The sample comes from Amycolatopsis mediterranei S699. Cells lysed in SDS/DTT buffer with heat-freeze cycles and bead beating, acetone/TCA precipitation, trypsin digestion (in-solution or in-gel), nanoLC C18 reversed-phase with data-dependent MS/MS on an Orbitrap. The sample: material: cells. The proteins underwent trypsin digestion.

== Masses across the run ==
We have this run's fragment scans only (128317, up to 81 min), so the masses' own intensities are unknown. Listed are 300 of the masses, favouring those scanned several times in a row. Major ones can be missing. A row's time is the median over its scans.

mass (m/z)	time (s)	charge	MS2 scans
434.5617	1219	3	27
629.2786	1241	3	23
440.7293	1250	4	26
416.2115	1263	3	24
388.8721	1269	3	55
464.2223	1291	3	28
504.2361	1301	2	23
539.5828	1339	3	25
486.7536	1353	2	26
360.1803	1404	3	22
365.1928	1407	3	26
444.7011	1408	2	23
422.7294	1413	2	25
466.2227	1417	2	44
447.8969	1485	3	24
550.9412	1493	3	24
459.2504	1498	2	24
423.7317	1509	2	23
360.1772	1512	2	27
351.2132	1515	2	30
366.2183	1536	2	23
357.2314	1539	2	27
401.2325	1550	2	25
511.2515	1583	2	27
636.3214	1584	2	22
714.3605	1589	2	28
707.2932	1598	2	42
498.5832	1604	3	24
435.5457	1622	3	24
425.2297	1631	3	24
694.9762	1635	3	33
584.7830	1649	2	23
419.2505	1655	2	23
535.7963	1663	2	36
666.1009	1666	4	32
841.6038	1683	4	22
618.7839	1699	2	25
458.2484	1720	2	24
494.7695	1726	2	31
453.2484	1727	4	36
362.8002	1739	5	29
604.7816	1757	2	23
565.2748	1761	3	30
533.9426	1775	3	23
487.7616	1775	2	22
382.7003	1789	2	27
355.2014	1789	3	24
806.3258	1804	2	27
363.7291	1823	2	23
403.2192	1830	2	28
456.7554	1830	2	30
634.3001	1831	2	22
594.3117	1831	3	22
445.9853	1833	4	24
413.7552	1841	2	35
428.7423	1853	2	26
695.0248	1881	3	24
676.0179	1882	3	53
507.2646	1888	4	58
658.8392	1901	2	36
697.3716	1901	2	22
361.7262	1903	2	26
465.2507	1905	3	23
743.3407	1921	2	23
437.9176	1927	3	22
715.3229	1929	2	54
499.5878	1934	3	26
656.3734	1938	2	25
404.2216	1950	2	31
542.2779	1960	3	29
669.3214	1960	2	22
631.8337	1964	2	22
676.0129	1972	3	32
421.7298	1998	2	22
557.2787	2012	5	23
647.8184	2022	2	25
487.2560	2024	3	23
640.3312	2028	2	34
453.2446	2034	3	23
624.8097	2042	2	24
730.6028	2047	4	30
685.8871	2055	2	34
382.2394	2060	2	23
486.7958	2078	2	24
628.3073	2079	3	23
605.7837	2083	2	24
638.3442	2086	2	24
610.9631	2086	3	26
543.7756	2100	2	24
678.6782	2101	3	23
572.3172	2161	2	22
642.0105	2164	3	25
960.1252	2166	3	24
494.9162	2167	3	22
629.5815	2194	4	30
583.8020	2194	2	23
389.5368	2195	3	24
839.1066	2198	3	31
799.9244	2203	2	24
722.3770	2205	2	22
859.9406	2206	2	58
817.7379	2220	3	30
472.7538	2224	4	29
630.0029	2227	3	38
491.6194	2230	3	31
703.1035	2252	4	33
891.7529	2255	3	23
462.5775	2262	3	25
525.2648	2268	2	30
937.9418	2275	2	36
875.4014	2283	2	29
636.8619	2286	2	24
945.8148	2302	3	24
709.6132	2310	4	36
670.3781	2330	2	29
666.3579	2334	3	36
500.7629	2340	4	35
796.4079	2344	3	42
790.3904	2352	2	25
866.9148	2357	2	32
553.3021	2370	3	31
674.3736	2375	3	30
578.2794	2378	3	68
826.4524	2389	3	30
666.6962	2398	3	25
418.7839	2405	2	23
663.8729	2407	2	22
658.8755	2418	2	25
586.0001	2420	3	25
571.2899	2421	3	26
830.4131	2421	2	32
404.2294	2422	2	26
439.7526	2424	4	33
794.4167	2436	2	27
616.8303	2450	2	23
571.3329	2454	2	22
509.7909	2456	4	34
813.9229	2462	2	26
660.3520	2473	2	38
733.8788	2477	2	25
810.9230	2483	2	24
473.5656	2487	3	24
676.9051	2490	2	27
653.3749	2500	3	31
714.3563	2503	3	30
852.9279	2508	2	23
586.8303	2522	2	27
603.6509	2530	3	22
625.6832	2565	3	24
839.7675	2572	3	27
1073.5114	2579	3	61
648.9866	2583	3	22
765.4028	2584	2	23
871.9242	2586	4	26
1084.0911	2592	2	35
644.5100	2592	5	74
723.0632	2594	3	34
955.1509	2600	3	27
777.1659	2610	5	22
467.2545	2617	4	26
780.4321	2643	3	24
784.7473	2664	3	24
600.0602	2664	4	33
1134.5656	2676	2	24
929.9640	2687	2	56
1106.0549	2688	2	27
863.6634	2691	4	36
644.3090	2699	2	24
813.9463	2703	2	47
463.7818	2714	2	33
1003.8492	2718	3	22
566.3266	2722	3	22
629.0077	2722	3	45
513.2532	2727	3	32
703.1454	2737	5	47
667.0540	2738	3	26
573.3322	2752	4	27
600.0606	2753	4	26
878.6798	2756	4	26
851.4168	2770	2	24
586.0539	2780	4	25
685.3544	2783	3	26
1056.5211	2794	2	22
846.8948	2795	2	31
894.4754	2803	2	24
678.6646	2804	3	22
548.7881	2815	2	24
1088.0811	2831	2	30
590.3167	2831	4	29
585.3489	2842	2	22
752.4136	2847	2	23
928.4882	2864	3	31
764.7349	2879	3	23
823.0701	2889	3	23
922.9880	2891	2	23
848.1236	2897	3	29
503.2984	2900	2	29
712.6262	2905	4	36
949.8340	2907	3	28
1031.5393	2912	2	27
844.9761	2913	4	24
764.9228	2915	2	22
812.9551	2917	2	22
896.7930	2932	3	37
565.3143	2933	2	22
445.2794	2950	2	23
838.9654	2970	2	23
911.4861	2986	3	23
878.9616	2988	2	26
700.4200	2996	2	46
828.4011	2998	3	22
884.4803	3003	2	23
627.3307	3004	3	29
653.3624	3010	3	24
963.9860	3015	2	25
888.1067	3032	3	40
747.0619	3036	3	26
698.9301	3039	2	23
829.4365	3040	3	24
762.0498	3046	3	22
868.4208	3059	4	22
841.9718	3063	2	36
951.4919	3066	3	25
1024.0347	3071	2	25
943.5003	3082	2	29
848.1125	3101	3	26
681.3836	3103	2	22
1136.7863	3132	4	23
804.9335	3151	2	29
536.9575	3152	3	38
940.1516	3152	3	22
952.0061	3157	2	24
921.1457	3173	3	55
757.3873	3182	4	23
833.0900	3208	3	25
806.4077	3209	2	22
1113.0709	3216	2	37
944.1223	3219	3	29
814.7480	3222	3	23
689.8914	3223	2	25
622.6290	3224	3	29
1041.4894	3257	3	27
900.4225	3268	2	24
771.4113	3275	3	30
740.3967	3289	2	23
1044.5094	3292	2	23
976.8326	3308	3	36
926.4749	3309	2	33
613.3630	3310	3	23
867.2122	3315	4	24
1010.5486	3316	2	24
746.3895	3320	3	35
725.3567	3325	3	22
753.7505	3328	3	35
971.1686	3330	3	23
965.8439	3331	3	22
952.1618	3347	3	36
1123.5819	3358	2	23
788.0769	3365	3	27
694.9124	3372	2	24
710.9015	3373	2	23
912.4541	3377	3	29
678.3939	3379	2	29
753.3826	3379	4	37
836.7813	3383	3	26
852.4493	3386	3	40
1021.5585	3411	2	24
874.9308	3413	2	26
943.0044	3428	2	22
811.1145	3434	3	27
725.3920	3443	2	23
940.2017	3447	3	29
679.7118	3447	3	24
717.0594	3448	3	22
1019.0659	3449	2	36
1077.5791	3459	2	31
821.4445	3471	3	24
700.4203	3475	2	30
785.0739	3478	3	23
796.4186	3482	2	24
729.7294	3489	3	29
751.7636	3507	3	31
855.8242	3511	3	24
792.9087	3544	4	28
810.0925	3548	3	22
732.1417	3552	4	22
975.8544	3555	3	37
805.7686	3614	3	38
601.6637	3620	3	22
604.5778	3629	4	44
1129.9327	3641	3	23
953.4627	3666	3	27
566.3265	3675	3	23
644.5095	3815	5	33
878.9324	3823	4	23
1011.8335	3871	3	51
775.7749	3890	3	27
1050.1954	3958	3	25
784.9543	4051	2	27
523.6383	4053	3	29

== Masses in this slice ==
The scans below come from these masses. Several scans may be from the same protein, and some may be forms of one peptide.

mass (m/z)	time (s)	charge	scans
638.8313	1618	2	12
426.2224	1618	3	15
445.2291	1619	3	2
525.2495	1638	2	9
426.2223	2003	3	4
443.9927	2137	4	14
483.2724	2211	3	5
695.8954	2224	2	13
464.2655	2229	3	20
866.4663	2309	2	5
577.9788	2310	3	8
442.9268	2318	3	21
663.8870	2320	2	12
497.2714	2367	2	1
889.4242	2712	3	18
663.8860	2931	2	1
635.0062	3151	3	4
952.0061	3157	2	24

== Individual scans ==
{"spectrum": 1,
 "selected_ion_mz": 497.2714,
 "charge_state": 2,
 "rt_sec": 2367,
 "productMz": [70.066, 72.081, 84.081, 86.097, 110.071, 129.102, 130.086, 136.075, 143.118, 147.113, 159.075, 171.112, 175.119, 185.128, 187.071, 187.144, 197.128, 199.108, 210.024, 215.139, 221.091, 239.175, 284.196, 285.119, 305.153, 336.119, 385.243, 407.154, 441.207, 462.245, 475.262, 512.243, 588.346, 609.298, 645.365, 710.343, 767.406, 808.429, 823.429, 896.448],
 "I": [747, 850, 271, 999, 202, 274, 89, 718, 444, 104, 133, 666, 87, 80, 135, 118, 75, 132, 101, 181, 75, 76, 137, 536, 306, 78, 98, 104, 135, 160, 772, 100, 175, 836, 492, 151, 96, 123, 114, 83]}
Suggested sequence: VALTPAGVHE
How sure: high, 99%
Also possible: none close
Source protein: Alanine dehydrogenase (RAM_40805, A0A9R0P5D0)
Assignments:
86.097 → L/I immonium
72.081 → V immonium
609.298 → y6+
70.066 → P immonium
171.112 → b2+
285.119 → y2+
143.118 → a2+
305.153 → y6++
110.071 → H immonium
215.139 → LT internal
462.245 → PAGVH internal
710.343 → y7+
284.196 → b3+
441.207 → y4+
199.108 → TP internal
187.144 → LT-CO internal
823.429 → y8+
512.243 → y5+
385.243 → b4+
185.128 → AL internal
197.128 → LT-H2O internal

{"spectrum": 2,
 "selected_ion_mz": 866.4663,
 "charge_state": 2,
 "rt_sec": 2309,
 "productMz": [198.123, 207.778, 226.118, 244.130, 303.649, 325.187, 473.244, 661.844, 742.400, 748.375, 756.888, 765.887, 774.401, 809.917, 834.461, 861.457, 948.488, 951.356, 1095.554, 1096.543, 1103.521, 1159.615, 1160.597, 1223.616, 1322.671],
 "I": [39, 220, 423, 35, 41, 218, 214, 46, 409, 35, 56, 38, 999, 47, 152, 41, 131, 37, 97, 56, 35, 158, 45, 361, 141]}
Suggested sequence: LAPQVGAFSLM[Oxidation]KPSGGR
How sure: high, 99%
Also possible: none close
Source protein: Alanine dehydrogenase (RAM_40805, A0A9R0P5D0)
Assignments:
774.401 → y15++
226.118 → PQ internal
742.400 → y15-CH4SO++
1223.616 → y12+
325.187 → PQV internal
473.244 → y5+
1159.615 → y12-CH4SO+
834.461 → precursor-CH4SO++
1322.671 → y13+
948.488 → y9+
1095.554 → y10+
809.917 → y16++
661.844 → y13++
861.457 → y8+
198.123 → PQ-CO internal
765.887 → y15-NH3++
748.375 → y7+

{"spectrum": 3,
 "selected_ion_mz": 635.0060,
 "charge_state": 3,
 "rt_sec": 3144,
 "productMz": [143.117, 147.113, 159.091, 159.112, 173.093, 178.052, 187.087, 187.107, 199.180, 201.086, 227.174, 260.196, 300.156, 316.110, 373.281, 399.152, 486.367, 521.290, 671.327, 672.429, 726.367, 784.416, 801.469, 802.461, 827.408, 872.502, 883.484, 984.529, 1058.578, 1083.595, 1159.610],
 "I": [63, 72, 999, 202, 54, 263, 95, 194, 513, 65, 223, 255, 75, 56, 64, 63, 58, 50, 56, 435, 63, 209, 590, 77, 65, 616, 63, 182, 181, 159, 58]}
Suggested sequence: ILTTADETWAEGELILK
How sure: high, 99%
Also possible: none close
Source protein: Alanine dehydrogenase (RAM_40805, A0A9R0P5D0)
Assignments:
159.091 → W immonium
872.502 → y8+
801.469 → y7+
199.180 → a2+
672.429 → y6+
260.196 → y2+
227.174 → b2+
1058.578 → y9+
300.156 → GEL internal
147.113 → y1+
201.086 → AE internal
827.408 → b8-H2O+
373.281 → y3+
726.367 → b7-H2O+
486.367 → y4+
173.093 → TA internal
521.290 → y9-NH3++

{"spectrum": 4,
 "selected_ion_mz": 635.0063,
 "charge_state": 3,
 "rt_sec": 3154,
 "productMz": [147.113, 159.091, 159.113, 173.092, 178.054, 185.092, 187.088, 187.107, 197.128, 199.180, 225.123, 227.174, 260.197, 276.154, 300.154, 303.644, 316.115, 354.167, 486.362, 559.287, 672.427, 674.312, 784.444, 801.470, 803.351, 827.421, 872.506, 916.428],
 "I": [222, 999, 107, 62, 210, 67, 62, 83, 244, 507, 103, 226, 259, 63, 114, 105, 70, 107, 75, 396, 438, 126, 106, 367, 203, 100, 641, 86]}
Same precursor as scan 3 and at about the same time. The peaks in common include scan 3's b2+, y1+, y2+, y4+, y6+, y7+ and y8+.
Suggested sequence: ILTTADETWAEGELILK
How sure: fairly high, 90%
Also possible: none close
Source protein: Alanine dehydrogenase (RAM_40805, A0A9R0P5D0)
Assignments:
159.091 → W immonium
872.506 → y8+
199.180 → a2+
672.427 → y6+
801.470 → y7+
260.197 → y2+
227.174 → b2+
147.113 → y1+
300.154 → GEL internal
784.444 → y7-NH3+
486.362 → y4+
316.115 → ADE internal
173.092 → TA internal

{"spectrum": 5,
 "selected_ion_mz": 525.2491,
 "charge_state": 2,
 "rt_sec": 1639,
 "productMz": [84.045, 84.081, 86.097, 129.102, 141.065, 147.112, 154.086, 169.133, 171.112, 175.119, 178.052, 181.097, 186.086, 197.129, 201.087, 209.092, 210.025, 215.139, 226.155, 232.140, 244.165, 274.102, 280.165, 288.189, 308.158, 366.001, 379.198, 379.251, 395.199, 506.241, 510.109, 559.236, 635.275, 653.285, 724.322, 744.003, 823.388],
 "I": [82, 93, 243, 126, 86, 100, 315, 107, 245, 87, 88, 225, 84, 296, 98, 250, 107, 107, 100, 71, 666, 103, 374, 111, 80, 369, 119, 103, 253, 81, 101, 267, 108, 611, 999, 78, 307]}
Suggested sequence: EPVAEEYGR
How sure: high, 99%
Also possible: none close
Source protein: Alanine dehydrogenase (RAM_40805, A0A9R0P5D0)
Assignments:
724.322 → y6+
653.285 → y5+
823.388 → y7+
395.199 → y3+
209.092 → b2-H2O+
379.198 → b4-H2O+
635.275 → y5-H2O+
175.119 → y1+
84.045 → E-H2O immonium
506.241 → y4-H2O+
308.158 → b3-H2O+
232.140 → y2+

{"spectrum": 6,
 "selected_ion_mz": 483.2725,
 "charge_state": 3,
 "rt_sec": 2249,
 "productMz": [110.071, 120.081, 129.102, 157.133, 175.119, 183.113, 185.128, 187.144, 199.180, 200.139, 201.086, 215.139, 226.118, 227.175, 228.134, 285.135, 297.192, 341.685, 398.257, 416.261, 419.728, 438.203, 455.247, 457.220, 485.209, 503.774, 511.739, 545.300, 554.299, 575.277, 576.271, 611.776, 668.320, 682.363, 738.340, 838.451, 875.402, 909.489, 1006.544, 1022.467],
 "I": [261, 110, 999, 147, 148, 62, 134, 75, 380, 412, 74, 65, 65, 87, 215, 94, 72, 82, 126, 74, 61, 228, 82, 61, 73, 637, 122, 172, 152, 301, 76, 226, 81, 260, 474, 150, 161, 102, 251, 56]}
Suggested sequence: [Carbamidomethyl]-VALTPAGVHELAGR
How sure: medium, 65%
Also possible: other, very low, 35%
Source protein: Alanine dehydrogenase (RAM_40805, A0A9R0P5D0), if the peptide is right
Assignments:
129.102 → a1+
503.774 → y10++
200.139 → a2+
110.071 → H immonium
682.363 → y6+
1006.544 → y10+
228.134 → b2+
545.300 → y5+
554.299 → y11++
838.451 → y8+
175.119 → y1+
157.133 → AL-CO internal
185.128 → AL internal
909.489 → y9+
341.685 → y6++
455.247 → y9++
187.144 → LT-CO internal
416.261 → y4+
226.118 → PAG internal
215.139 → LT internal
419.728 → y8++

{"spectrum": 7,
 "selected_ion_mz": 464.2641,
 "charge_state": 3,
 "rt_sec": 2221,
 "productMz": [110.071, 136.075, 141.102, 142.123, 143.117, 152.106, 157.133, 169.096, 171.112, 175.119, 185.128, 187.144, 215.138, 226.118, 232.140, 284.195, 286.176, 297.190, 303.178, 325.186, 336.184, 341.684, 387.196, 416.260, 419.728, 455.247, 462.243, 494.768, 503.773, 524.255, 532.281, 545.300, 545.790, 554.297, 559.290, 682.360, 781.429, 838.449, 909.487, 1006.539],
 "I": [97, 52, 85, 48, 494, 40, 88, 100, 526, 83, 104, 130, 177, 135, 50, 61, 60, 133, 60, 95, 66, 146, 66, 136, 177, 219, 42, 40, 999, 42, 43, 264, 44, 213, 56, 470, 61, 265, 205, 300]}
Against scan 1, the neutral mass is about 397.24 Da heavier. Shared peaks include scan 1's b2+ and b3+. Shifted by that mass, divided by the ion's charge: that scan's y2+ to 682.360 (y6+ here), y4+ to 838.449 (y8+ here), y5+ to 909.487 (y9+ here), y6+ to 1006.539 (y10+ here), y6++ to 503.773 (y10++ here).
Suggested sequence: VALTPAGVHELAGR
How sure: high, 99%
Also possible: none close
Source protein: Alanine dehydrogenase (RAM_40805, A0A9R0P5D0)
Assignments:
503.773 → y10++
171.112 → b2+
143.117 → a2+
682.360 → y6+
1006.539 → y10+
838.449 → y8+
545.300 → y5+
455.247 → y9++
554.297 → y11++
909.487 → y9+
419.728 → y8++
215.138 → LT internal
341.684 → y6++
416.260 → y4+
226.118 → PAG internal
187.144 → LT-CO internal
185.128 → AL internal
169.096 → PA internal
110.071 → H immonium
325.186 → PAGV internal
157.133 → AL-CO internal
141.102 → PA-CO internal
175.119 → y1+
284.195 → b3+
781.429 → y7+
303.178 → y3+
286.176 → ALT internal
232.140 → y2+
462.243 → PAGVH internal
494.768 → y10-H2O++

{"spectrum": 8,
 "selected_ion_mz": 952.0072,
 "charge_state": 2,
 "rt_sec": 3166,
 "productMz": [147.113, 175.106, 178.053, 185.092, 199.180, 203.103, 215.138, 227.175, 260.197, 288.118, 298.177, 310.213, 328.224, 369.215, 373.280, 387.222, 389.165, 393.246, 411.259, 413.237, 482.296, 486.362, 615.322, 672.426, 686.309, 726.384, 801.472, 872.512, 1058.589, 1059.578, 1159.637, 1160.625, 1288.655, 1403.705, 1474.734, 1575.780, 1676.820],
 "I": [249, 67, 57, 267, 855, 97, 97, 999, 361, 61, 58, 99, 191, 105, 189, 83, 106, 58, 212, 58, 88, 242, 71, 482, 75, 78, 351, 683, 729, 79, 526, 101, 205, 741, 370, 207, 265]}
The same neutral mass as scan 4, in a different charge state and at about the same time. Shared peaks include that scan's b2+, y1+, y2+, y4+, y6+, y7+ and y8+.
Suggested sequence: ILTTADETWAEGELILK
How sure: high, 99%
Also possible: none close
Source protein: Alanine dehydrogenase (RAM_40805, A0A9R0P5D0)
Assignments:
227.175 → b2+
199.180 → a2+
1403.705 → y12+
1058.589 → y9+
872.512 → y8+
1159.637 → y10+
672.426 → y6+
1474.734 → y13+
260.197 → y2+
801.472 → y7+
185.092 → TT-H2O internal
1676.820 → y15+
147.113 → y1+
486.362 → y4+
411.259 → b4-H2O+
1575.780 → y14+
328.224 → b3+
373.280 → y3+
389.165 → TTAD internal
310.213 → b3-H2O+
203.103 → TT internal
215.138 → LT internal
482.296 → b5-H2O+
387.222 → LTTA internal
175.106 → TT-CO internal
288.118 → TAD internal
413.237 → GELI internal

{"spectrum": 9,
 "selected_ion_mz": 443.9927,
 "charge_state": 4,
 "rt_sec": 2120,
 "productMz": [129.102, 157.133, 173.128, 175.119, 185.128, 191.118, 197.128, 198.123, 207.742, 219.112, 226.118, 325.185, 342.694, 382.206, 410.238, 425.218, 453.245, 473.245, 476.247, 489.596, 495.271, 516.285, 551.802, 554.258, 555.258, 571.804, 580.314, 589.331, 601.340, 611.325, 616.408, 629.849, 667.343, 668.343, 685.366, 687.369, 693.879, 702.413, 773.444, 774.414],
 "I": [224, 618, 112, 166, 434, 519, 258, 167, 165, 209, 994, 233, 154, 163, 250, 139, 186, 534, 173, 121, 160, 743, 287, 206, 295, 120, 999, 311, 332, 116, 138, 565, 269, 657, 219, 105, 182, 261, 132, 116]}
Suggested sequence: unknown

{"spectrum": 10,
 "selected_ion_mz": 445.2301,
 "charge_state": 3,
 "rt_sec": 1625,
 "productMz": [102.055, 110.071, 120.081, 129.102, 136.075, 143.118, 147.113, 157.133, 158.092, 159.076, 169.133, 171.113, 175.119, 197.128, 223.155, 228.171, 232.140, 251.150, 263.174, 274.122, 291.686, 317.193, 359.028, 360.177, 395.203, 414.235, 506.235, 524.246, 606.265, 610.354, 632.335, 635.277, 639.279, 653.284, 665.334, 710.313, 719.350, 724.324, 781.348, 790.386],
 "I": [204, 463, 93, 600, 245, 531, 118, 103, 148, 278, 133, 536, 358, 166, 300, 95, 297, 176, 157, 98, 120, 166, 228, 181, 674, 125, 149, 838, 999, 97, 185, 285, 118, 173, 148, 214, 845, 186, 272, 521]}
Suggested sequence: VKE[Carbamidomethyl]PVAEEYGR
How sure: low, 50%
Also possible: [Carbamidomethyl]-VKEPVAEEYGR, very low, 25%; other, very low, 25%
Source protein: Alanine dehydrogenase (RAM_40805, A0A9R0P5D0), if the peptide is right
Assignments (best match):
524.246 → y4+
395.203 → y3+
175.119 → y1+
232.140 → y2+
635.277 → y5-H2O+
136.075 → Y immonium
102.055 → E immonium
724.324 → y6+
653.284 → y5+
506.235 → y4-H2O+
158.092 → y1-NH3+
414.235 → b3+
610.354 → b5+
228.171 → b2+

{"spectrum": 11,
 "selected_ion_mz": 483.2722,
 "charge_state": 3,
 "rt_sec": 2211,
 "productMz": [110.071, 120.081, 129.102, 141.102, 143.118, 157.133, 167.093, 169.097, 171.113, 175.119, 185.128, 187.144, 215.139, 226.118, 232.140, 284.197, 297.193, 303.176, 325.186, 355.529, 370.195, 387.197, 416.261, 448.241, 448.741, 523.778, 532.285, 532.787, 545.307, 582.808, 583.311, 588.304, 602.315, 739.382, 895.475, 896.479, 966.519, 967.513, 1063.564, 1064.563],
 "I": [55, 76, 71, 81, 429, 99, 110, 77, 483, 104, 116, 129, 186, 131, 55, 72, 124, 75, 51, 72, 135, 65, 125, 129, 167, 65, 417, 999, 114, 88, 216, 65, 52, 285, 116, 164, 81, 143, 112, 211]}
Against scan 7, this peptide measures about 57.02 Da heavier. Shared peaks include that scan's b2+, b3+, y1+, y2+, y3+, y4+ and y5+. Moved by the same mass, divided by the ion's charge: scan 7's y6+ to 739.382, y6++ to 370.195, y8+ to 895.475, y8++ to 448.241, y9+ to 966.519.
Suggested sequence: VALTPAGVH[Carbamidomethyl]ELAGR
How sure: low, 55%
Also possible: VALTPAGVHE[Carbamidomethyl]LAGR, very low, 15%; other, very low, 30%
Source protein: Alanine dehydrogenase (RAM_40805, A0A9R0P5D0), if the peptide is right
Assignments (best match):
171.113 → b2+
143.118 → a2+
532.285 → y10++
739.382 → y6+
215.139 → LT internal
370.195 → y6++
226.118 → PAG internal
187.144 → LT-CO internal
448.241 → y8++
416.261 → y4+
895.475 → y8+
185.128 → AL internal
545.307 → y5+
1063.564 → y10+
175.119 → y1+
157.133 → AL-CO internal
582.808 → y11++
141.102 → PA-CO internal
966.519 → y9+
169.097 → PA internal
303.176 → y3+
284.197 → b3+
523.778 → y10-NH3++
232.140 → y2+
110.071 → H immonium
325.186 → PAGV internal

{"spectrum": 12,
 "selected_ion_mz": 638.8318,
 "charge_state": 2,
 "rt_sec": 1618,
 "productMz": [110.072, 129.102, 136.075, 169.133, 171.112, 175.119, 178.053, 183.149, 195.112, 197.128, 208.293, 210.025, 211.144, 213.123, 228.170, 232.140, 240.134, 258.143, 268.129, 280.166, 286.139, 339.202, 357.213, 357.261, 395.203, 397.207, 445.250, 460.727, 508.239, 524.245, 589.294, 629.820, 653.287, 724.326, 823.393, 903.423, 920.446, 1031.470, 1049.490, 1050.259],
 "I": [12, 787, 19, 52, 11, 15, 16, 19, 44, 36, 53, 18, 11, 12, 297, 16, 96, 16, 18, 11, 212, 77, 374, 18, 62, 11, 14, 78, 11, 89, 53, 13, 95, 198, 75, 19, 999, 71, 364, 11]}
Compared with scan 5, this peptide measures about 227.17 Da heavier. The peaks in common include scan 5's y1+, y2+, y3+, y5+, y6+ and y7+.
Suggested sequence: VKEPVAEEYGR
How sure: high, 99%
Also possible: none close
Source protein: Alanine dehydrogenase (RAM_40805, A0A9R0P5D0)
Assignments:
920.446 → y8+
357.213 → b3+
1049.490 → y9+
228.170 → b2+
724.326 → y6+
240.134 → KE-H2O internal
653.287 → y5+
524.245 → y4+
460.727 → y8++
339.202 → b3-H2O+
823.393 → y7+
1031.470 → y9-H2O+
395.203 → y3+
589.294 → y10++
169.133 → PV-CO internal
197.128 → PV internal
903.423 → y8-NH3+
136.075 → Y immonium
232.140 → y2+
258.143 → KE internal
175.119 → y1+
629.820 → precursor-H2O++
397.207 → EPVA internal
211.144 → b2-NH3+
171.112 → VA internal

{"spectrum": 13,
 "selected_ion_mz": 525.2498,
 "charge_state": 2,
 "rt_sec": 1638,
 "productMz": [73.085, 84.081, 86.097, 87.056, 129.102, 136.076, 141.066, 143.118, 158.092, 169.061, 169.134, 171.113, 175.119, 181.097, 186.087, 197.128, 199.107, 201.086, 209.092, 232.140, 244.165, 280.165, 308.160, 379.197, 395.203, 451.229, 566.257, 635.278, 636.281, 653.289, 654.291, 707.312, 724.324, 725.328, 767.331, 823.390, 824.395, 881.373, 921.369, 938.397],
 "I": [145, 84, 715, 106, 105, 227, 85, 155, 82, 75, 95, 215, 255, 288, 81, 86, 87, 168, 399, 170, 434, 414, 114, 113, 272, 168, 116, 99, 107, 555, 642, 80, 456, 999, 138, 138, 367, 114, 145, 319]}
The same precursor as scan 5 and at about the same time. Recurring here: scan 5's y1+, y2+, y3+, y5+, y6+ and y7+.
Suggested sequence: EPVAEEYGR
How sure: high, 99%
Also possible: none close
Source protein: Alanine dehydrogenase (RAM_40805, A0A9R0P5D0)
Assignments:
653.289 → y5+
724.324 → y6+
209.092 → b2-H2O+
395.203 → y3+
175.119 → y1+
136.076 → Y immonium
232.140 → y2+
823.390 → y7+
308.160 → b3-H2O+
379.197 → b4-H2O+
635.278 → y5-H2O+
199.107 → a2+
158.092 → y1-NH3+

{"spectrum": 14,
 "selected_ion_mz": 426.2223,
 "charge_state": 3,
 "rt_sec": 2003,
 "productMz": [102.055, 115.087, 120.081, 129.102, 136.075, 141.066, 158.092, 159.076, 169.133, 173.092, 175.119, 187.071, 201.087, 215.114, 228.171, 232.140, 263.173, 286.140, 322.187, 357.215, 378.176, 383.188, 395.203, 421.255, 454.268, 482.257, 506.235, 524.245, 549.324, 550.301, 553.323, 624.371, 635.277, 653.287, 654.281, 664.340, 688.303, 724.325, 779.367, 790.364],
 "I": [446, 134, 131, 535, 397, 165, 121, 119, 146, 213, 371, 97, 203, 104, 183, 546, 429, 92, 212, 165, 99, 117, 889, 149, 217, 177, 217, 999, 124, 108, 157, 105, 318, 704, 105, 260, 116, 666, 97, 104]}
Same neutral mass as scan 12, at another charge, but 6 min later. Recurring here: scan 12's b2+, b3+, y1+, y2+, y3+, y4+, y5+ and y6+.
Suggested sequence: VKEPVAEEYGR
How sure: high, 98%
Also possible: none close
Source protein: Alanine dehydrogenase (RAM_40805, A0A9R0P5D0)
Assignments:
524.245 → y4+
395.203 → y3+
653.287 → y5+
724.325 → y6+
232.140 → y2+
102.055 → E immonium
136.075 → Y immonium
175.119 → y1+
635.277 → y5-H2O+
454.268 → b4+
506.235 → y4-H2O+
173.092 → AE-CO internal
201.087 → AE internal
228.171 → b2+
357.215 → b3+
158.092 → y1-NH3+
624.371 → b6+
215.114 → y2-NH3+
378.176 → y3-NH3+

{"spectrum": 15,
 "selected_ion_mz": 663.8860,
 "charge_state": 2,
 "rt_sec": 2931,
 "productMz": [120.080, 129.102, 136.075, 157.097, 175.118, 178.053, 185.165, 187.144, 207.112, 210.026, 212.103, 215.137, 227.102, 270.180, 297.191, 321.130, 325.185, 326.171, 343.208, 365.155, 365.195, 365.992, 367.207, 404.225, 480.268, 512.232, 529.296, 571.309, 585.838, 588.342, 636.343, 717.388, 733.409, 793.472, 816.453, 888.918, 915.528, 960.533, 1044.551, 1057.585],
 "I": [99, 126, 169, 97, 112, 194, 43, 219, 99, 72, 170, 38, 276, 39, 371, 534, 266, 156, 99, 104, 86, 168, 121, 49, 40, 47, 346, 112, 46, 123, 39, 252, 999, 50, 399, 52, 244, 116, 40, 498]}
Suggested sequence: GVLPGGIPGVHPAR
How sure: high, 99%
Also possible: none close
Source protein: Alanine dehydrogenase (RAM_40805, A0A9R0P5D0)
Assignments:
733.409 → y7+
1057.585 → y11+
529.296 → y11++
325.185 → LPGG internal
212.103 → PGG internal
129.102 → a2+
367.207 → y7++
960.533 → y10+
175.118 → y1+
343.208 → y3+
157.097 → b2+
585.838 → y12++
480.268 → y4+
270.180 → b3+
Probably co-isolated: ADPEVVEALAASR (2+, m/z 664.34): y4+ 404.225, b5+ 512.232, y6+ 588.342, y7+ 717.388, y8+ 816.453

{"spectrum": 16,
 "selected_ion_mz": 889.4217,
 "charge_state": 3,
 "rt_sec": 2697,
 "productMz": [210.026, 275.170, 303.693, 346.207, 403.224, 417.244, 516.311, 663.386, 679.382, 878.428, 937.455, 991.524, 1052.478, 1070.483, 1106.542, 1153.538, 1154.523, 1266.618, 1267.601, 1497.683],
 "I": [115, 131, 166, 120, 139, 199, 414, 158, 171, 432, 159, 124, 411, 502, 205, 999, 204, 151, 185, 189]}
Suggested sequence: GHDVFVETGAGVGSSITDEEYVAAGAK
How sure: fairly high, 90%
Also possible: none close
Source protein: Alanine dehydrogenase (RAM_40805, A0A9R0P5D0)
Assignments:
1153.538 → y11+
1070.483 → b11+
516.311 → y6+
1052.478 → y10+
417.244 → y5+
1497.683 → y15+
679.382 → y7+
937.455 → y9+
1266.618 → y12+
275.170 → y3+
346.207 → y4+

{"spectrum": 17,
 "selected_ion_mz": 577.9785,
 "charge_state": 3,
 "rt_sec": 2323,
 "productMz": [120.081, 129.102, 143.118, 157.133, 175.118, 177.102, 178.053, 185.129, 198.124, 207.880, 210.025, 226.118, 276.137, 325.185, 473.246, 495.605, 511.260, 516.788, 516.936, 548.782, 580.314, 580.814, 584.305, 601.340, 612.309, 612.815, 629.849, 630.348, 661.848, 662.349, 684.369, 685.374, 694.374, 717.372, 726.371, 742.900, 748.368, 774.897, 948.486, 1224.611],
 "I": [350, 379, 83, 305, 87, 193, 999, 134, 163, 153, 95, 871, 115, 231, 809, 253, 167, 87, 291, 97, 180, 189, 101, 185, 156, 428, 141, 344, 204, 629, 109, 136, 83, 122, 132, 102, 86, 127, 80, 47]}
The same neutral mass as scan 2, in a different charge state and at about the same time. Recurring here: that scan's y5+, y7+, y9+ and y13++.
Suggested sequence: LAPQVGAFSLM[Oxidation]KPSGGR
How sure: high, 99%
Also possible: none close
Source protein: Alanine dehydrogenase (RAM_40805, A0A9R0P5D0)
Assignments:
473.246 → y5+
120.081 → F immonium
630.348 → b12++
157.133 → a2+
325.185 → PQV internal
661.848 → y13++
580.814 → y12-CH4SO++ isotope
601.340 → y6+
580.314 → y12-CH4SO++
612.309 → y12++
629.849 → y13-CH4SO++
185.129 → b2+
717.372 → y14-NH3++
584.305 → y6-NH3+
175.118 → y1+
748.368 → y7+
948.486 → y9+

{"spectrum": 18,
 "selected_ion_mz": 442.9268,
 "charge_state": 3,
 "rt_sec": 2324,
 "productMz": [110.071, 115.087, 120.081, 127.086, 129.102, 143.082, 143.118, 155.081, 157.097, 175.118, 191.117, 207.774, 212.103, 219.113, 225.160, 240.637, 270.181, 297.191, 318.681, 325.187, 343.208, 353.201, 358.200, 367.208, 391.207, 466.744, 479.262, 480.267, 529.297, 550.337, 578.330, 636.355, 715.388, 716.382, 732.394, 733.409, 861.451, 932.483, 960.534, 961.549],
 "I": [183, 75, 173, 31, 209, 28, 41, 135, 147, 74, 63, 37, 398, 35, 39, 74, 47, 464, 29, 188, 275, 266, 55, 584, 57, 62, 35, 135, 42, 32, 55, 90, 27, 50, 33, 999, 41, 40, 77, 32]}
Same neutral mass as scan 15, in a different charge state, but 10 min earlier. Shared peaks include that scan's b3+, y1+, y3+, y4+, y7+, y7++, y10+ and y11++.
Suggested sequence: GVLPGGIPGVHPAR
How sure: high, 99%
Also possible: none close
Source protein: Alanine dehydrogenase (RAM_40805, A0A9R0P5D0)
Assignments:
733.409 → y7+
367.208 → y7++
212.103 → PGG internal
343.208 → y3+
353.201 → y11+++
129.102 → a2+
325.187 → LPGG internal
110.071 → H immonium
157.097 → b2+
155.081 → PG internal
480.267 → y4+
636.355 → y6+
960.534 → y10+
175.118 → y1+
240.637 → y4++
391.207 → PGVH internal
716.382 → y7-NH3+
270.181 → b3+
529.297 → y11++
479.262 → PGGIPG internal
127.086 → PG-CO internal
318.681 → y6++

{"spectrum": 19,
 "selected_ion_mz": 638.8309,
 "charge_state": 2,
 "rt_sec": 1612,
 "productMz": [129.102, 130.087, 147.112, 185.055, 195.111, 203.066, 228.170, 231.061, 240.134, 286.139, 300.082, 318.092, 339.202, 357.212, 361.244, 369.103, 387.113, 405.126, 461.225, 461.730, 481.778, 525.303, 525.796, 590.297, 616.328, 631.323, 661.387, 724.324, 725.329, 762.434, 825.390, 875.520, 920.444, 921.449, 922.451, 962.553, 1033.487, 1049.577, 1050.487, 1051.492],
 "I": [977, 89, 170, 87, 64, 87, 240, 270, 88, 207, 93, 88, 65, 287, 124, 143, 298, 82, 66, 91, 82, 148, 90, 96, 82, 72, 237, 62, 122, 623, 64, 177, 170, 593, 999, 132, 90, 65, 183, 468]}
The same precursor as scan 12 and at about the same time. Shared peaks include that scan's b2+, b3+, y6+ and y8+.
Suggested sequence: VKEPVAEEYGR
How sure: fairly high, 90%
Also possible: none close
Source protein: Alanine dehydrogenase (RAM_40805, A0A9R0P5D0)
Assignments:
357.212 → b3+
228.170 → b2+
920.444 → y8+
339.202 → b3-H2O+
724.324 → y6+

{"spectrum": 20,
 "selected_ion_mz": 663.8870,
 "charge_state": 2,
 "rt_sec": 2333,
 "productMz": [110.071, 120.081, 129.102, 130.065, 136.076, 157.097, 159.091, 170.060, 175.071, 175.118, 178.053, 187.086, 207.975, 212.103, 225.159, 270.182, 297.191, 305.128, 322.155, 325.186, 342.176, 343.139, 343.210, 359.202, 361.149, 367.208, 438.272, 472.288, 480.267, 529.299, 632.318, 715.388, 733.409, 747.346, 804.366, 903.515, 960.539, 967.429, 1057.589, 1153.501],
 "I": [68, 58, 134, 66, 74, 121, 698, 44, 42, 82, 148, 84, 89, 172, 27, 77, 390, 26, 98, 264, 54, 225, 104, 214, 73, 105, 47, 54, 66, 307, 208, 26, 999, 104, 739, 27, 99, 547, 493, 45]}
The same neutral mass as scan 18, at another charge and at about the same time. Recurring here: scan 18's b3+, y1+, y3+, y4+, y7+, y7++, y10+ and y11++.
Suggested sequence: GVLPGGIPGVHPAR
How sure: high, 99%
Also possible: none close
Source protein: Alanine dehydrogenase (RAM_40805, A0A9R0P5D0)
Assignments:
733.409 → y7+
1057.589 → y11+
529.299 → y11++
325.186 → LPGG internal
212.103 → PGG internal
129.102 → a2+
157.097 → b2+
367.208 → y7++
343.210 → y3+
960.539 → y10+
175.118 → y1+
270.182 → b3+
110.071 → H immonium
480.267 → y4+
903.515 → y9+

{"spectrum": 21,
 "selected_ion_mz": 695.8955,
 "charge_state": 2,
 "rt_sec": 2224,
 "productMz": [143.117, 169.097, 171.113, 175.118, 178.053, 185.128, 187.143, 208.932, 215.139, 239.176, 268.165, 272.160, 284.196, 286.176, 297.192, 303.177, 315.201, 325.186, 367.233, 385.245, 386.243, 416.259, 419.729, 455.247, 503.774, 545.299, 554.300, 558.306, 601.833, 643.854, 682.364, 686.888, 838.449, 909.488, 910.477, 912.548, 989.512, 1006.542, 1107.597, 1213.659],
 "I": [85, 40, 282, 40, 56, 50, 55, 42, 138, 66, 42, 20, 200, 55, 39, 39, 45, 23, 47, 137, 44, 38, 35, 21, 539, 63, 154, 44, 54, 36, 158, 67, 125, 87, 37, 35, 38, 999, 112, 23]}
The same neutral mass as scan 7, in a different charge state and at about the same time. Recurring here: scan 7's y6+, y8+, y8++, y9+, y9++, y10+, y10++ and y11++.
Suggested sequence: VALTPAGVHELAGR
How sure: high, 99%
Also possible: none close
Source protein: Alanine dehydrogenase (RAM_40805, A0A9R0P5D0)
Assignments:
1006.542 → y10+
503.774 → y10++
171.113 → b2+
284.196 → b3+
682.364 → y6+
554.300 → y11++
215.139 → LT internal
385.245 → b4+
838.449 → y8+
1107.597 → y11+
909.488 → y9+
143.117 → a2+
686.888 → precursor-H2O++
545.299 → y5+
286.176 → ALT internal
187.143 → LT-CO internal
601.833 → y12-H2O++
185.128 → AL internal
367.233 → b4-H2O+
268.165 → ALT-H2O internal
169.097 → PA internal
175.118 → y1+
303.177 → y3+
416.259 → y4+
989.512 → y10-NH3+
419.729 → y8++
325.186 → PAGV internal
455.247 → y9++

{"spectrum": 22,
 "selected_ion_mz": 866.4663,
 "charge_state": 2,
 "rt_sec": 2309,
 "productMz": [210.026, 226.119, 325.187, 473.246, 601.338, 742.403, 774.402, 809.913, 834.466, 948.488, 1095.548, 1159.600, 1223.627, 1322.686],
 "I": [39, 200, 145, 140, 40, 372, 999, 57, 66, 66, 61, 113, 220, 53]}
Same precursor as scan 2 and at about the same time. The peaks in common include that scan's y5+, y9+, y10+, y12+, y13+, y15++ and y16++.
Suggested sequence: LAPQVGAFSLM[Oxidation]KPSGGR
How sure: high, 99%
Also possible: none close
Source protein: Alanine dehydrogenase (RAM_40805, A0A9R0P5D0)
Assignments:
774.402 → y15++
742.403 → y15-CH4SO++
1223.627 → y12+
226.119 → PQ internal
325.187 → PQV internal
473.246 → y5+
834.466 → precursor-CH4SO++
948.488 → y9+
1095.548 → y10+
809.913 → y16++
1322.686 → y13+
601.338 → y6+

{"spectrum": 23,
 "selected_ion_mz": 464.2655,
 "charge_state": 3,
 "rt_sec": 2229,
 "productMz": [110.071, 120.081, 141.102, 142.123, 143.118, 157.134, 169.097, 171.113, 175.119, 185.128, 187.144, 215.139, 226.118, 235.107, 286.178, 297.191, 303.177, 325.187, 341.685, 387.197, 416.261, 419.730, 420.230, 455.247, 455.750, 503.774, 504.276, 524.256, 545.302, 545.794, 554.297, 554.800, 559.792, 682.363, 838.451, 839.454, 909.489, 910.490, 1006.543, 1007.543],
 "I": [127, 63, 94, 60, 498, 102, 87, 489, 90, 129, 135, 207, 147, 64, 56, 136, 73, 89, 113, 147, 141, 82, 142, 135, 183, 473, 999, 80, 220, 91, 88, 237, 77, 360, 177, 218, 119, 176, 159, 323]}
The same neutral mass as scan 21, at another charge and at about the same time. The peaks in common include that scan's y6+, y8+, y8++, y9+, y9++, y10+, y10++ and y11++.
Suggested sequence: VALTPAGVHELAGR
How sure: high, 99%
Also possible: none close
Source protein: Alanine dehydrogenase (RAM_40805, A0A9R0P5D0)
Assignments:
143.118 → a2+
171.113 → b2+
503.774 → y10++
682.363 → y6+
545.302 → y5+
215.139 → LT internal
838.451 → y8+
1006.543 → y10+
226.118 → PAG internal
416.261 → y4+
187.144 → LT-CO internal
455.247 → y9++
185.128 → AL internal
110.071 → H immonium
909.489 → y9+
341.685 → y6++
157.134 → AL-CO internal
141.102 → PA-CO internal
175.119 → y1+
325.187 → PAGV internal
554.297 → y11++
169.097 → PA internal
419.730 → y8++
303.177 → y3+
286.178 → ALT internal

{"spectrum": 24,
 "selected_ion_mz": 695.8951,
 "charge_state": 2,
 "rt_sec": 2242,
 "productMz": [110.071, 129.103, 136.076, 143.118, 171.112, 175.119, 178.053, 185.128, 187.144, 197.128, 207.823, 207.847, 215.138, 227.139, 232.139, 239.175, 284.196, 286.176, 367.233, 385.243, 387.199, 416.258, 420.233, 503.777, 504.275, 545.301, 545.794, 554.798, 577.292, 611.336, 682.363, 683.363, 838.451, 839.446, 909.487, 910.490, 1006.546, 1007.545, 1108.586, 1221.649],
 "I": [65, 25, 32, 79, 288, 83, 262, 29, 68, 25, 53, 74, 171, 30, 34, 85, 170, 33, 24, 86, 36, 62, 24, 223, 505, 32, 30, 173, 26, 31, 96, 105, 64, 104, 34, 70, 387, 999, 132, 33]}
The same precursor as scan 21 and at about the same time. Recurring here: that scan's y1+, y4+, y5+, y6+, y8+, y9+, y10+ and y10++.
Suggested sequence: VALTPAGVHELAGR
How sure: high, 99%
Also possible: none close
Source protein: Alanine dehydrogenase (RAM_40805, A0A9R0P5D0)
Assignments:
1006.546 → y10+
171.112 → b2+
503.777 → y10++
284.196 → b3+
682.363 → y6+
385.243 → b4+
175.119 → y1+
143.118 → a2+
110.071 → H immonium
838.451 → y8+
416.258 → y4+
232.139 → y2+
909.487 → y9+
286.176 → ALT internal
545.301 → y5+
367.233 → b4-H2O+

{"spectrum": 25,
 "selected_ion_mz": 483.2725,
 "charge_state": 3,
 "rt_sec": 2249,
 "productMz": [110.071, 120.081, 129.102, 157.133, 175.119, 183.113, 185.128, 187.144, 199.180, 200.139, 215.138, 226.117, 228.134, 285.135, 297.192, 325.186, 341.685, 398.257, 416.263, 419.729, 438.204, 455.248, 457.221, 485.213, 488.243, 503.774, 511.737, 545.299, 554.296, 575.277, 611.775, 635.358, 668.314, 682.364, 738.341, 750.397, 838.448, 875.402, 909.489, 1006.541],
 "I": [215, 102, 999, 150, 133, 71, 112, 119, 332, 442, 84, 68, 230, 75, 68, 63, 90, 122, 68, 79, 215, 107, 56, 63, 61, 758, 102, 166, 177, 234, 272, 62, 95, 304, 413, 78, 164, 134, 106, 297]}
Relative to scan 21, the neutral mass is about 57.02 Da heavier. Shared peaks include that scan's y6+, y8+, y8++, y9+, y9++, y10+, y10++ and y11++. Shifted by that mass: that scan's b2+ to 228.134.
Suggested sequence: [Carbamidomethyl]-VALTPAGVHELAGR
How sure: medium, 65%
Also possible: other, very low, 35%
Source protein: Alanine dehydrogenase (RAM_40805, A0A9R0P5D0), if the peptide is right
Assignments:
129.102 → a1+
503.774 → y10++
200.139 → a2+
682.364 → y6+
1006.541 → y10+
228.134 → b2+
110.071 → H immonium
554.296 → y11++
545.299 → y5+
838.448 → y8+
157.133 → AL-CO internal
175.119 → y1+
187.144 → LT-CO internal
185.128 → AL internal
455.248 → y9++
909.489 → y9+
341.685 → y6++
215.138 → LT internal
419.729 → y8++
416.263 → y4+
226.117 → PAG internal
325.186 → PAGV internal

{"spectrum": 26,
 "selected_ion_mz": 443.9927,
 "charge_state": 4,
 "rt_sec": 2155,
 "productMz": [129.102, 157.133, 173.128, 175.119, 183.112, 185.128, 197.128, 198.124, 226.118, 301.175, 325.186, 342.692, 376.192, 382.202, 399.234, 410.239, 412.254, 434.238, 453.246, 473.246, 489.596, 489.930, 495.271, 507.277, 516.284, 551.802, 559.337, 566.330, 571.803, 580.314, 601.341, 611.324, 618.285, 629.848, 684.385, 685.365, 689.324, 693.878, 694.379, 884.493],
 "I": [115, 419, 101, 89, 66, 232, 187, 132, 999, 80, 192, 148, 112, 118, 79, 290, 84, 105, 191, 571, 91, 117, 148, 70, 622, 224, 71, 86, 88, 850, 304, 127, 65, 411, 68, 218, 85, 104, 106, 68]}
Against scan 17, this peptide measures about 41.03 Da heavier. Recurring here: scan 17's b2+, y1+, y5+ and y6+.
Suggested sequence: LAPQVGAFSLM[Carbamidomethyl]KPSGGR
How sure: medium, 70%
Also possible: other, very low, 30%
Source protein: Alanine dehydrogenase (RAM_40805, A0A9R0P5D0), if the peptide is right
Assignments:
473.246 → y5+
157.133 → a2+
601.341 → y6+
410.239 → b4+
185.128 → b2+
325.186 → PQV internal
453.246 → PQVGA internal
376.192 → y4+
175.119 → y1+
566.330 → b6+
301.175 → y6++

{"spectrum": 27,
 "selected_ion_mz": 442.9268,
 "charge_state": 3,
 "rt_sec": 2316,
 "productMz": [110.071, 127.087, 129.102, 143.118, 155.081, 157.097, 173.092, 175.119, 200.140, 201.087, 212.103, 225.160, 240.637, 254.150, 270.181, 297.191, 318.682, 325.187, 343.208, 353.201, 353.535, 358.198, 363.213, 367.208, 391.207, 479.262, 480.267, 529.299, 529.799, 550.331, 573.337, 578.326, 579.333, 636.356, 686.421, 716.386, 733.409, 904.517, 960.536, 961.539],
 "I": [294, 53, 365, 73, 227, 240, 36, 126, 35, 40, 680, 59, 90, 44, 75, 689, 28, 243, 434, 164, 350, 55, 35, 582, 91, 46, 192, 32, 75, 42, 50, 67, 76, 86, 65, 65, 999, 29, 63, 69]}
Same precursor as scan 18 and at about the same time. Shared peaks include that scan's y4++, y6+, y6++, y7+, y7++, y10+, y11++ and y11+++.
Suggested sequence: GVLPGGIPGVHPAR
How sure: high, 99%
Also possible: none close
Source protein: Alanine dehydrogenase (RAM_40805, A0A9R0P5D0)
Assignments:
733.409 → y7+
212.103 → PGG internal
367.208 → y7++
343.208 → y3+
129.102 → a2+
110.071 → H immonium
325.187 → LPGG internal
157.097 → b2+
155.081 → PG internal
480.267 → y4+
353.201 → y11+++
175.119 → y1+
391.207 → PGVH internal
240.637 → y4++
636.356 → y6+
579.333 → y5+
270.181 → b3+
961.539 → y10+ isotope
716.386 → y7-NH3+
960.536 → y10+
127.087 → PG-CO internal
479.262 → PGGIPG internal
254.150 → PGV internal
529.299 → y11++
318.682 → y6++

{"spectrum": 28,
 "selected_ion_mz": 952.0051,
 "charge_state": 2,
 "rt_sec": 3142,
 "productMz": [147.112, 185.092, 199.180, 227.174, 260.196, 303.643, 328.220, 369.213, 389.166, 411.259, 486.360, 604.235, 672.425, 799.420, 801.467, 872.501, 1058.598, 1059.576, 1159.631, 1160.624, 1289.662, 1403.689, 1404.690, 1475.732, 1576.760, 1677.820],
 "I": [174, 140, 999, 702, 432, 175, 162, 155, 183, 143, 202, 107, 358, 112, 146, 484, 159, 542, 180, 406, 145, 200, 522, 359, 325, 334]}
The same neutral mass as scan 3, at another charge and at about the same time. The peaks in common include that scan's b2+, y1+, y2+, y4+, y6+, y7+, y8+ and y9+.
Suggested sequence: ILTTADETWAEGELILK
How sure: high, 99%
Also possible: none close
Source protein: Alanine dehydrogenase (RAM_40805, A0A9R0P5D0)
Assignments:
199.180 → a2+
227.174 → b2+
872.501 → y8+
260.196 → y2+
672.425 → y6+
486.360 → y4+
1403.689 → y12+
389.166 → TTAD internal
1159.631 → y10+
147.112 → y1+
328.220 → b3+
1058.598 → y9+
801.467 → y7+
411.259 → b4-H2O+

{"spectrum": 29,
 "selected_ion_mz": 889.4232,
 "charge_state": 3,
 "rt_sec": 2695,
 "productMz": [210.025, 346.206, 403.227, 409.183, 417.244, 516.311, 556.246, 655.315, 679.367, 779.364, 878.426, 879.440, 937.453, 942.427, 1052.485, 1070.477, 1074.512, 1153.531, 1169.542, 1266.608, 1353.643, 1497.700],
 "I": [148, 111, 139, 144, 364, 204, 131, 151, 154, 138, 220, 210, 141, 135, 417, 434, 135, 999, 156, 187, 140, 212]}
The same precursor as scan 16 and at about the same time. Shared peaks include scan 16's y5+, y6+, y7+, y9+, y10+, y11+, y12+ and y15+.
Suggested sequence: GHDVFVETGAGVGSSITDEEYVAAGAK
How sure: high, 99%
Also possible: none close
Source protein: Alanine dehydrogenase (RAM_40805, A0A9R0P5D0)
Assignments:
1153.531 → y11+
1070.477 → b11+
1052.485 → y10+
417.244 → y5+
1497.700 → y15+
516.311 → y6+
1266.608 → y12+
1169.542 → b12+
679.367 → y7+
655.315 → b6+
409.183 → b4+
937.453 → y9+
1353.643 → y13+
942.427 → b9+
556.246 → b5+
346.206 → y4+

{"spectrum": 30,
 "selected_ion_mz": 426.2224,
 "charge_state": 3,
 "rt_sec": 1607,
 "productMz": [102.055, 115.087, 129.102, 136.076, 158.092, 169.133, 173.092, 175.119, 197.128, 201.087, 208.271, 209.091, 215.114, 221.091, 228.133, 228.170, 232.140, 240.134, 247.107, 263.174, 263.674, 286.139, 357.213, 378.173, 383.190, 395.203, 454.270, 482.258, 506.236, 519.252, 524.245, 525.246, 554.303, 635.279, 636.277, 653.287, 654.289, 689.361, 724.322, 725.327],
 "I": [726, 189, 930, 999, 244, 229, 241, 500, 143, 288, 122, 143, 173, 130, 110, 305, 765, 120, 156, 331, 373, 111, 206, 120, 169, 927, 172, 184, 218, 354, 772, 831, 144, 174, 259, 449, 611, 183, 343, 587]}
The same precursor as scan 14, but 7 min earlier. The peaks in common include scan 14's b2+, b3+, y1+, y2+, y3+, y4+, y5+ and y6+.
Suggested sequence: VKEPVAEEYGR
How sure: high, 99%
Also possible: none close
Source protein: Alanine dehydrogenase (RAM_40805, A0A9R0P5D0)
Assignments:
136.076 → Y immonium
395.203 → y3+
525.246 → y9++
524.245 → y4+
232.140 → y2+
102.055 → E immonium
175.119 → y1+
653.287 → y5+
724.322 → y6+
228.170 → b2+
201.087 → AE internal
158.092 → y1-NH3+
173.092 → AE-CO internal
169.133 → PV-CO internal
506.236 → y4-H2O+
357.213 → b3+
635.279 → y5-H2O+
215.114 → y2-NH3+
197.128 → PV internal
221.091 → YG internal
378.173 → y3-NH3+

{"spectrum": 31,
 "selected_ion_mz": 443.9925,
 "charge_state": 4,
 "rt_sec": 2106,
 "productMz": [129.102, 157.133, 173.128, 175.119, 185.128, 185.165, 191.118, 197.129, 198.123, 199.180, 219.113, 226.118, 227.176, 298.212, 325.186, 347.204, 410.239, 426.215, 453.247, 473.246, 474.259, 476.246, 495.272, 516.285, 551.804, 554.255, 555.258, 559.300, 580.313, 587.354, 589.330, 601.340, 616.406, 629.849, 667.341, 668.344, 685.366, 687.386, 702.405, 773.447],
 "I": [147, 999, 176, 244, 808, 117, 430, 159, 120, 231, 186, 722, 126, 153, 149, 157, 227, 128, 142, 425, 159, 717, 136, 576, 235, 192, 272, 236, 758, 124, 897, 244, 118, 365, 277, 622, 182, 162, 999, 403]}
Suggested sequence: unidentified

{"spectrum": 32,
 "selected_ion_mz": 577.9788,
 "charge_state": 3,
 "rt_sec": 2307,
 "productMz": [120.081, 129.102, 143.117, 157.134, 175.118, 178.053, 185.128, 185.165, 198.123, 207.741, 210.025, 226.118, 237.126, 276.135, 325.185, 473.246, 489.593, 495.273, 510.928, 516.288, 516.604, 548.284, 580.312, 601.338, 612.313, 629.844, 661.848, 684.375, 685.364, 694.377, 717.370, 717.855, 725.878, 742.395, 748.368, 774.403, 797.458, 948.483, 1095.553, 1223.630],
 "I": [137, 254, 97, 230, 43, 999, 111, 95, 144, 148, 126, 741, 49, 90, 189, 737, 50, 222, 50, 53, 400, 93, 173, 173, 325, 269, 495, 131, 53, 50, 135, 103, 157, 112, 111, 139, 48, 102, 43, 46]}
Same precursor as scan 17 and at about the same time. The peaks in common include that scan's b2+, y1+, y5+, y6+, y7+, y9+, y12++ and y13++.
Suggested sequence: LAPQVGAFSLM[Oxidation]KPSGGR
How sure: high, 99%
Also possible: none close
Source protein: Alanine dehydrogenase (RAM_40805, A0A9R0P5D0)
Assignments:
226.118 → PQ internal
473.246 → y5+
661.848 → y13++
516.604 → y15+++
612.313 → y12++
629.844 → y13-CH4SO++
157.134 → a2+
325.185 → PQV internal
580.312 → y12-CH4SO++
601.338 → y6+
725.878 → y14++
198.123 → PQ-CO internal
774.403 → y15++
120.081 → F immonium
717.370 → y14-NH3++
684.375 → y7-CH4SO+
742.395 → b15-NH3++
748.368 → y7+
185.128 → b2+
948.483 → y9+
548.284 → y10++
276.135 → M[Oxidation]K internal
516.288 → y10-CH4SO++
237.126 → y5++
797.458 → y8-CH4SO+
1223.630 → y12+
1095.553 → y10+
175.118 → y1+

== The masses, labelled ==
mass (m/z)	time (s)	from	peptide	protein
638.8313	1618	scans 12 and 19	VKEPVAEEYGR	Alanine dehydrogenase (A0A9R0P5D0)
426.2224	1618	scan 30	VKEPVAEEYGR	Alanine dehydrogenase (A0A9R0P5D0)
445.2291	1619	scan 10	VKE[Carbamidomethyl]PVAEEYGR (only a guess)	Alanine dehydrogenase (A0A9R0P5D0), if the peptide is right
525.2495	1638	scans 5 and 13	EPVAEEYGR	Alanine dehydrogenase (A0A9R0P5D0)
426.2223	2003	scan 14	VKEPVAEEYGR	Alanine dehydrogenase (A0A9R0P5D0)
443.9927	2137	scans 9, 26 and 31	LAPQVGAFSLM[Carbamidomethyl]KPSGGR (uncertain)	Alanine dehydrogenase (A0A9R0P5D0), if the peptide is right
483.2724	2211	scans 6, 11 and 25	[Carbamidomethyl]-VALTPAGVHELAGR (uncertain)	Alanine dehydrogenase (A0A9R0P5D0), if the peptide is right
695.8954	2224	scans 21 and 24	VALTPAGVHELAGR	Alanine dehydrogenase (A0A9R0P5D0)
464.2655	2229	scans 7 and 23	VALTPAGVHELAGR	Alanine dehydrogenase (A0A9R0P5D0)
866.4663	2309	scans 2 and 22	LAPQVGAFSLM[Oxidation]KPSGGR	Alanine dehydrogenase (A0A9R0P5D0)
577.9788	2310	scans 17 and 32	LAPQVGAFSLM[Oxidation]KPSGGR	Alanine dehydrogenase (A0A9R0P5D0)
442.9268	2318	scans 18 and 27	GVLPGGIPGVHPAR	Alanine dehydrogenase (A0A9R0P5D0)
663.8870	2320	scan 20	GVLPGGIPGVHPAR	Alanine dehydrogenase (A0A9R0P5D0)
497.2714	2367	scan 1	VALTPAGVHE	Alanine dehydrogenase (A0A9R0P5D0)
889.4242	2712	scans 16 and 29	GHDVFVETGAGVGSSITDEEYVAAGAK	Alanine dehydrogenase (A0A9R0P5D0)
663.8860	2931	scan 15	GVLPGGIPGVHPAR	Alanine dehydrogenase (A0A9R0P5D0)
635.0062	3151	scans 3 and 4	ILTTADETWAEGELILK	Alanine dehydrogenase (A0A9R0P5D0)
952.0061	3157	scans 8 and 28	ILTTADETWAEGELILK	Alanine dehydrogenase (A0A9R0P5D0)

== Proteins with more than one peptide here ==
- Scans 1, 2, 3, 4, 5, 7, 8, 12, 13, 14, 15, 16, 17, 18, 19, 20, 21, 22, 23, 24, 27, 28, 29, 30 and 32: 8 peptides of Alanine dehydrogenase (RAM_40805, A0A9R0P5D0). These scans cover residues 16-84 and 140-170 of its 371 residues. Scans 6, 10, 11, 25 and 26 may belong here too.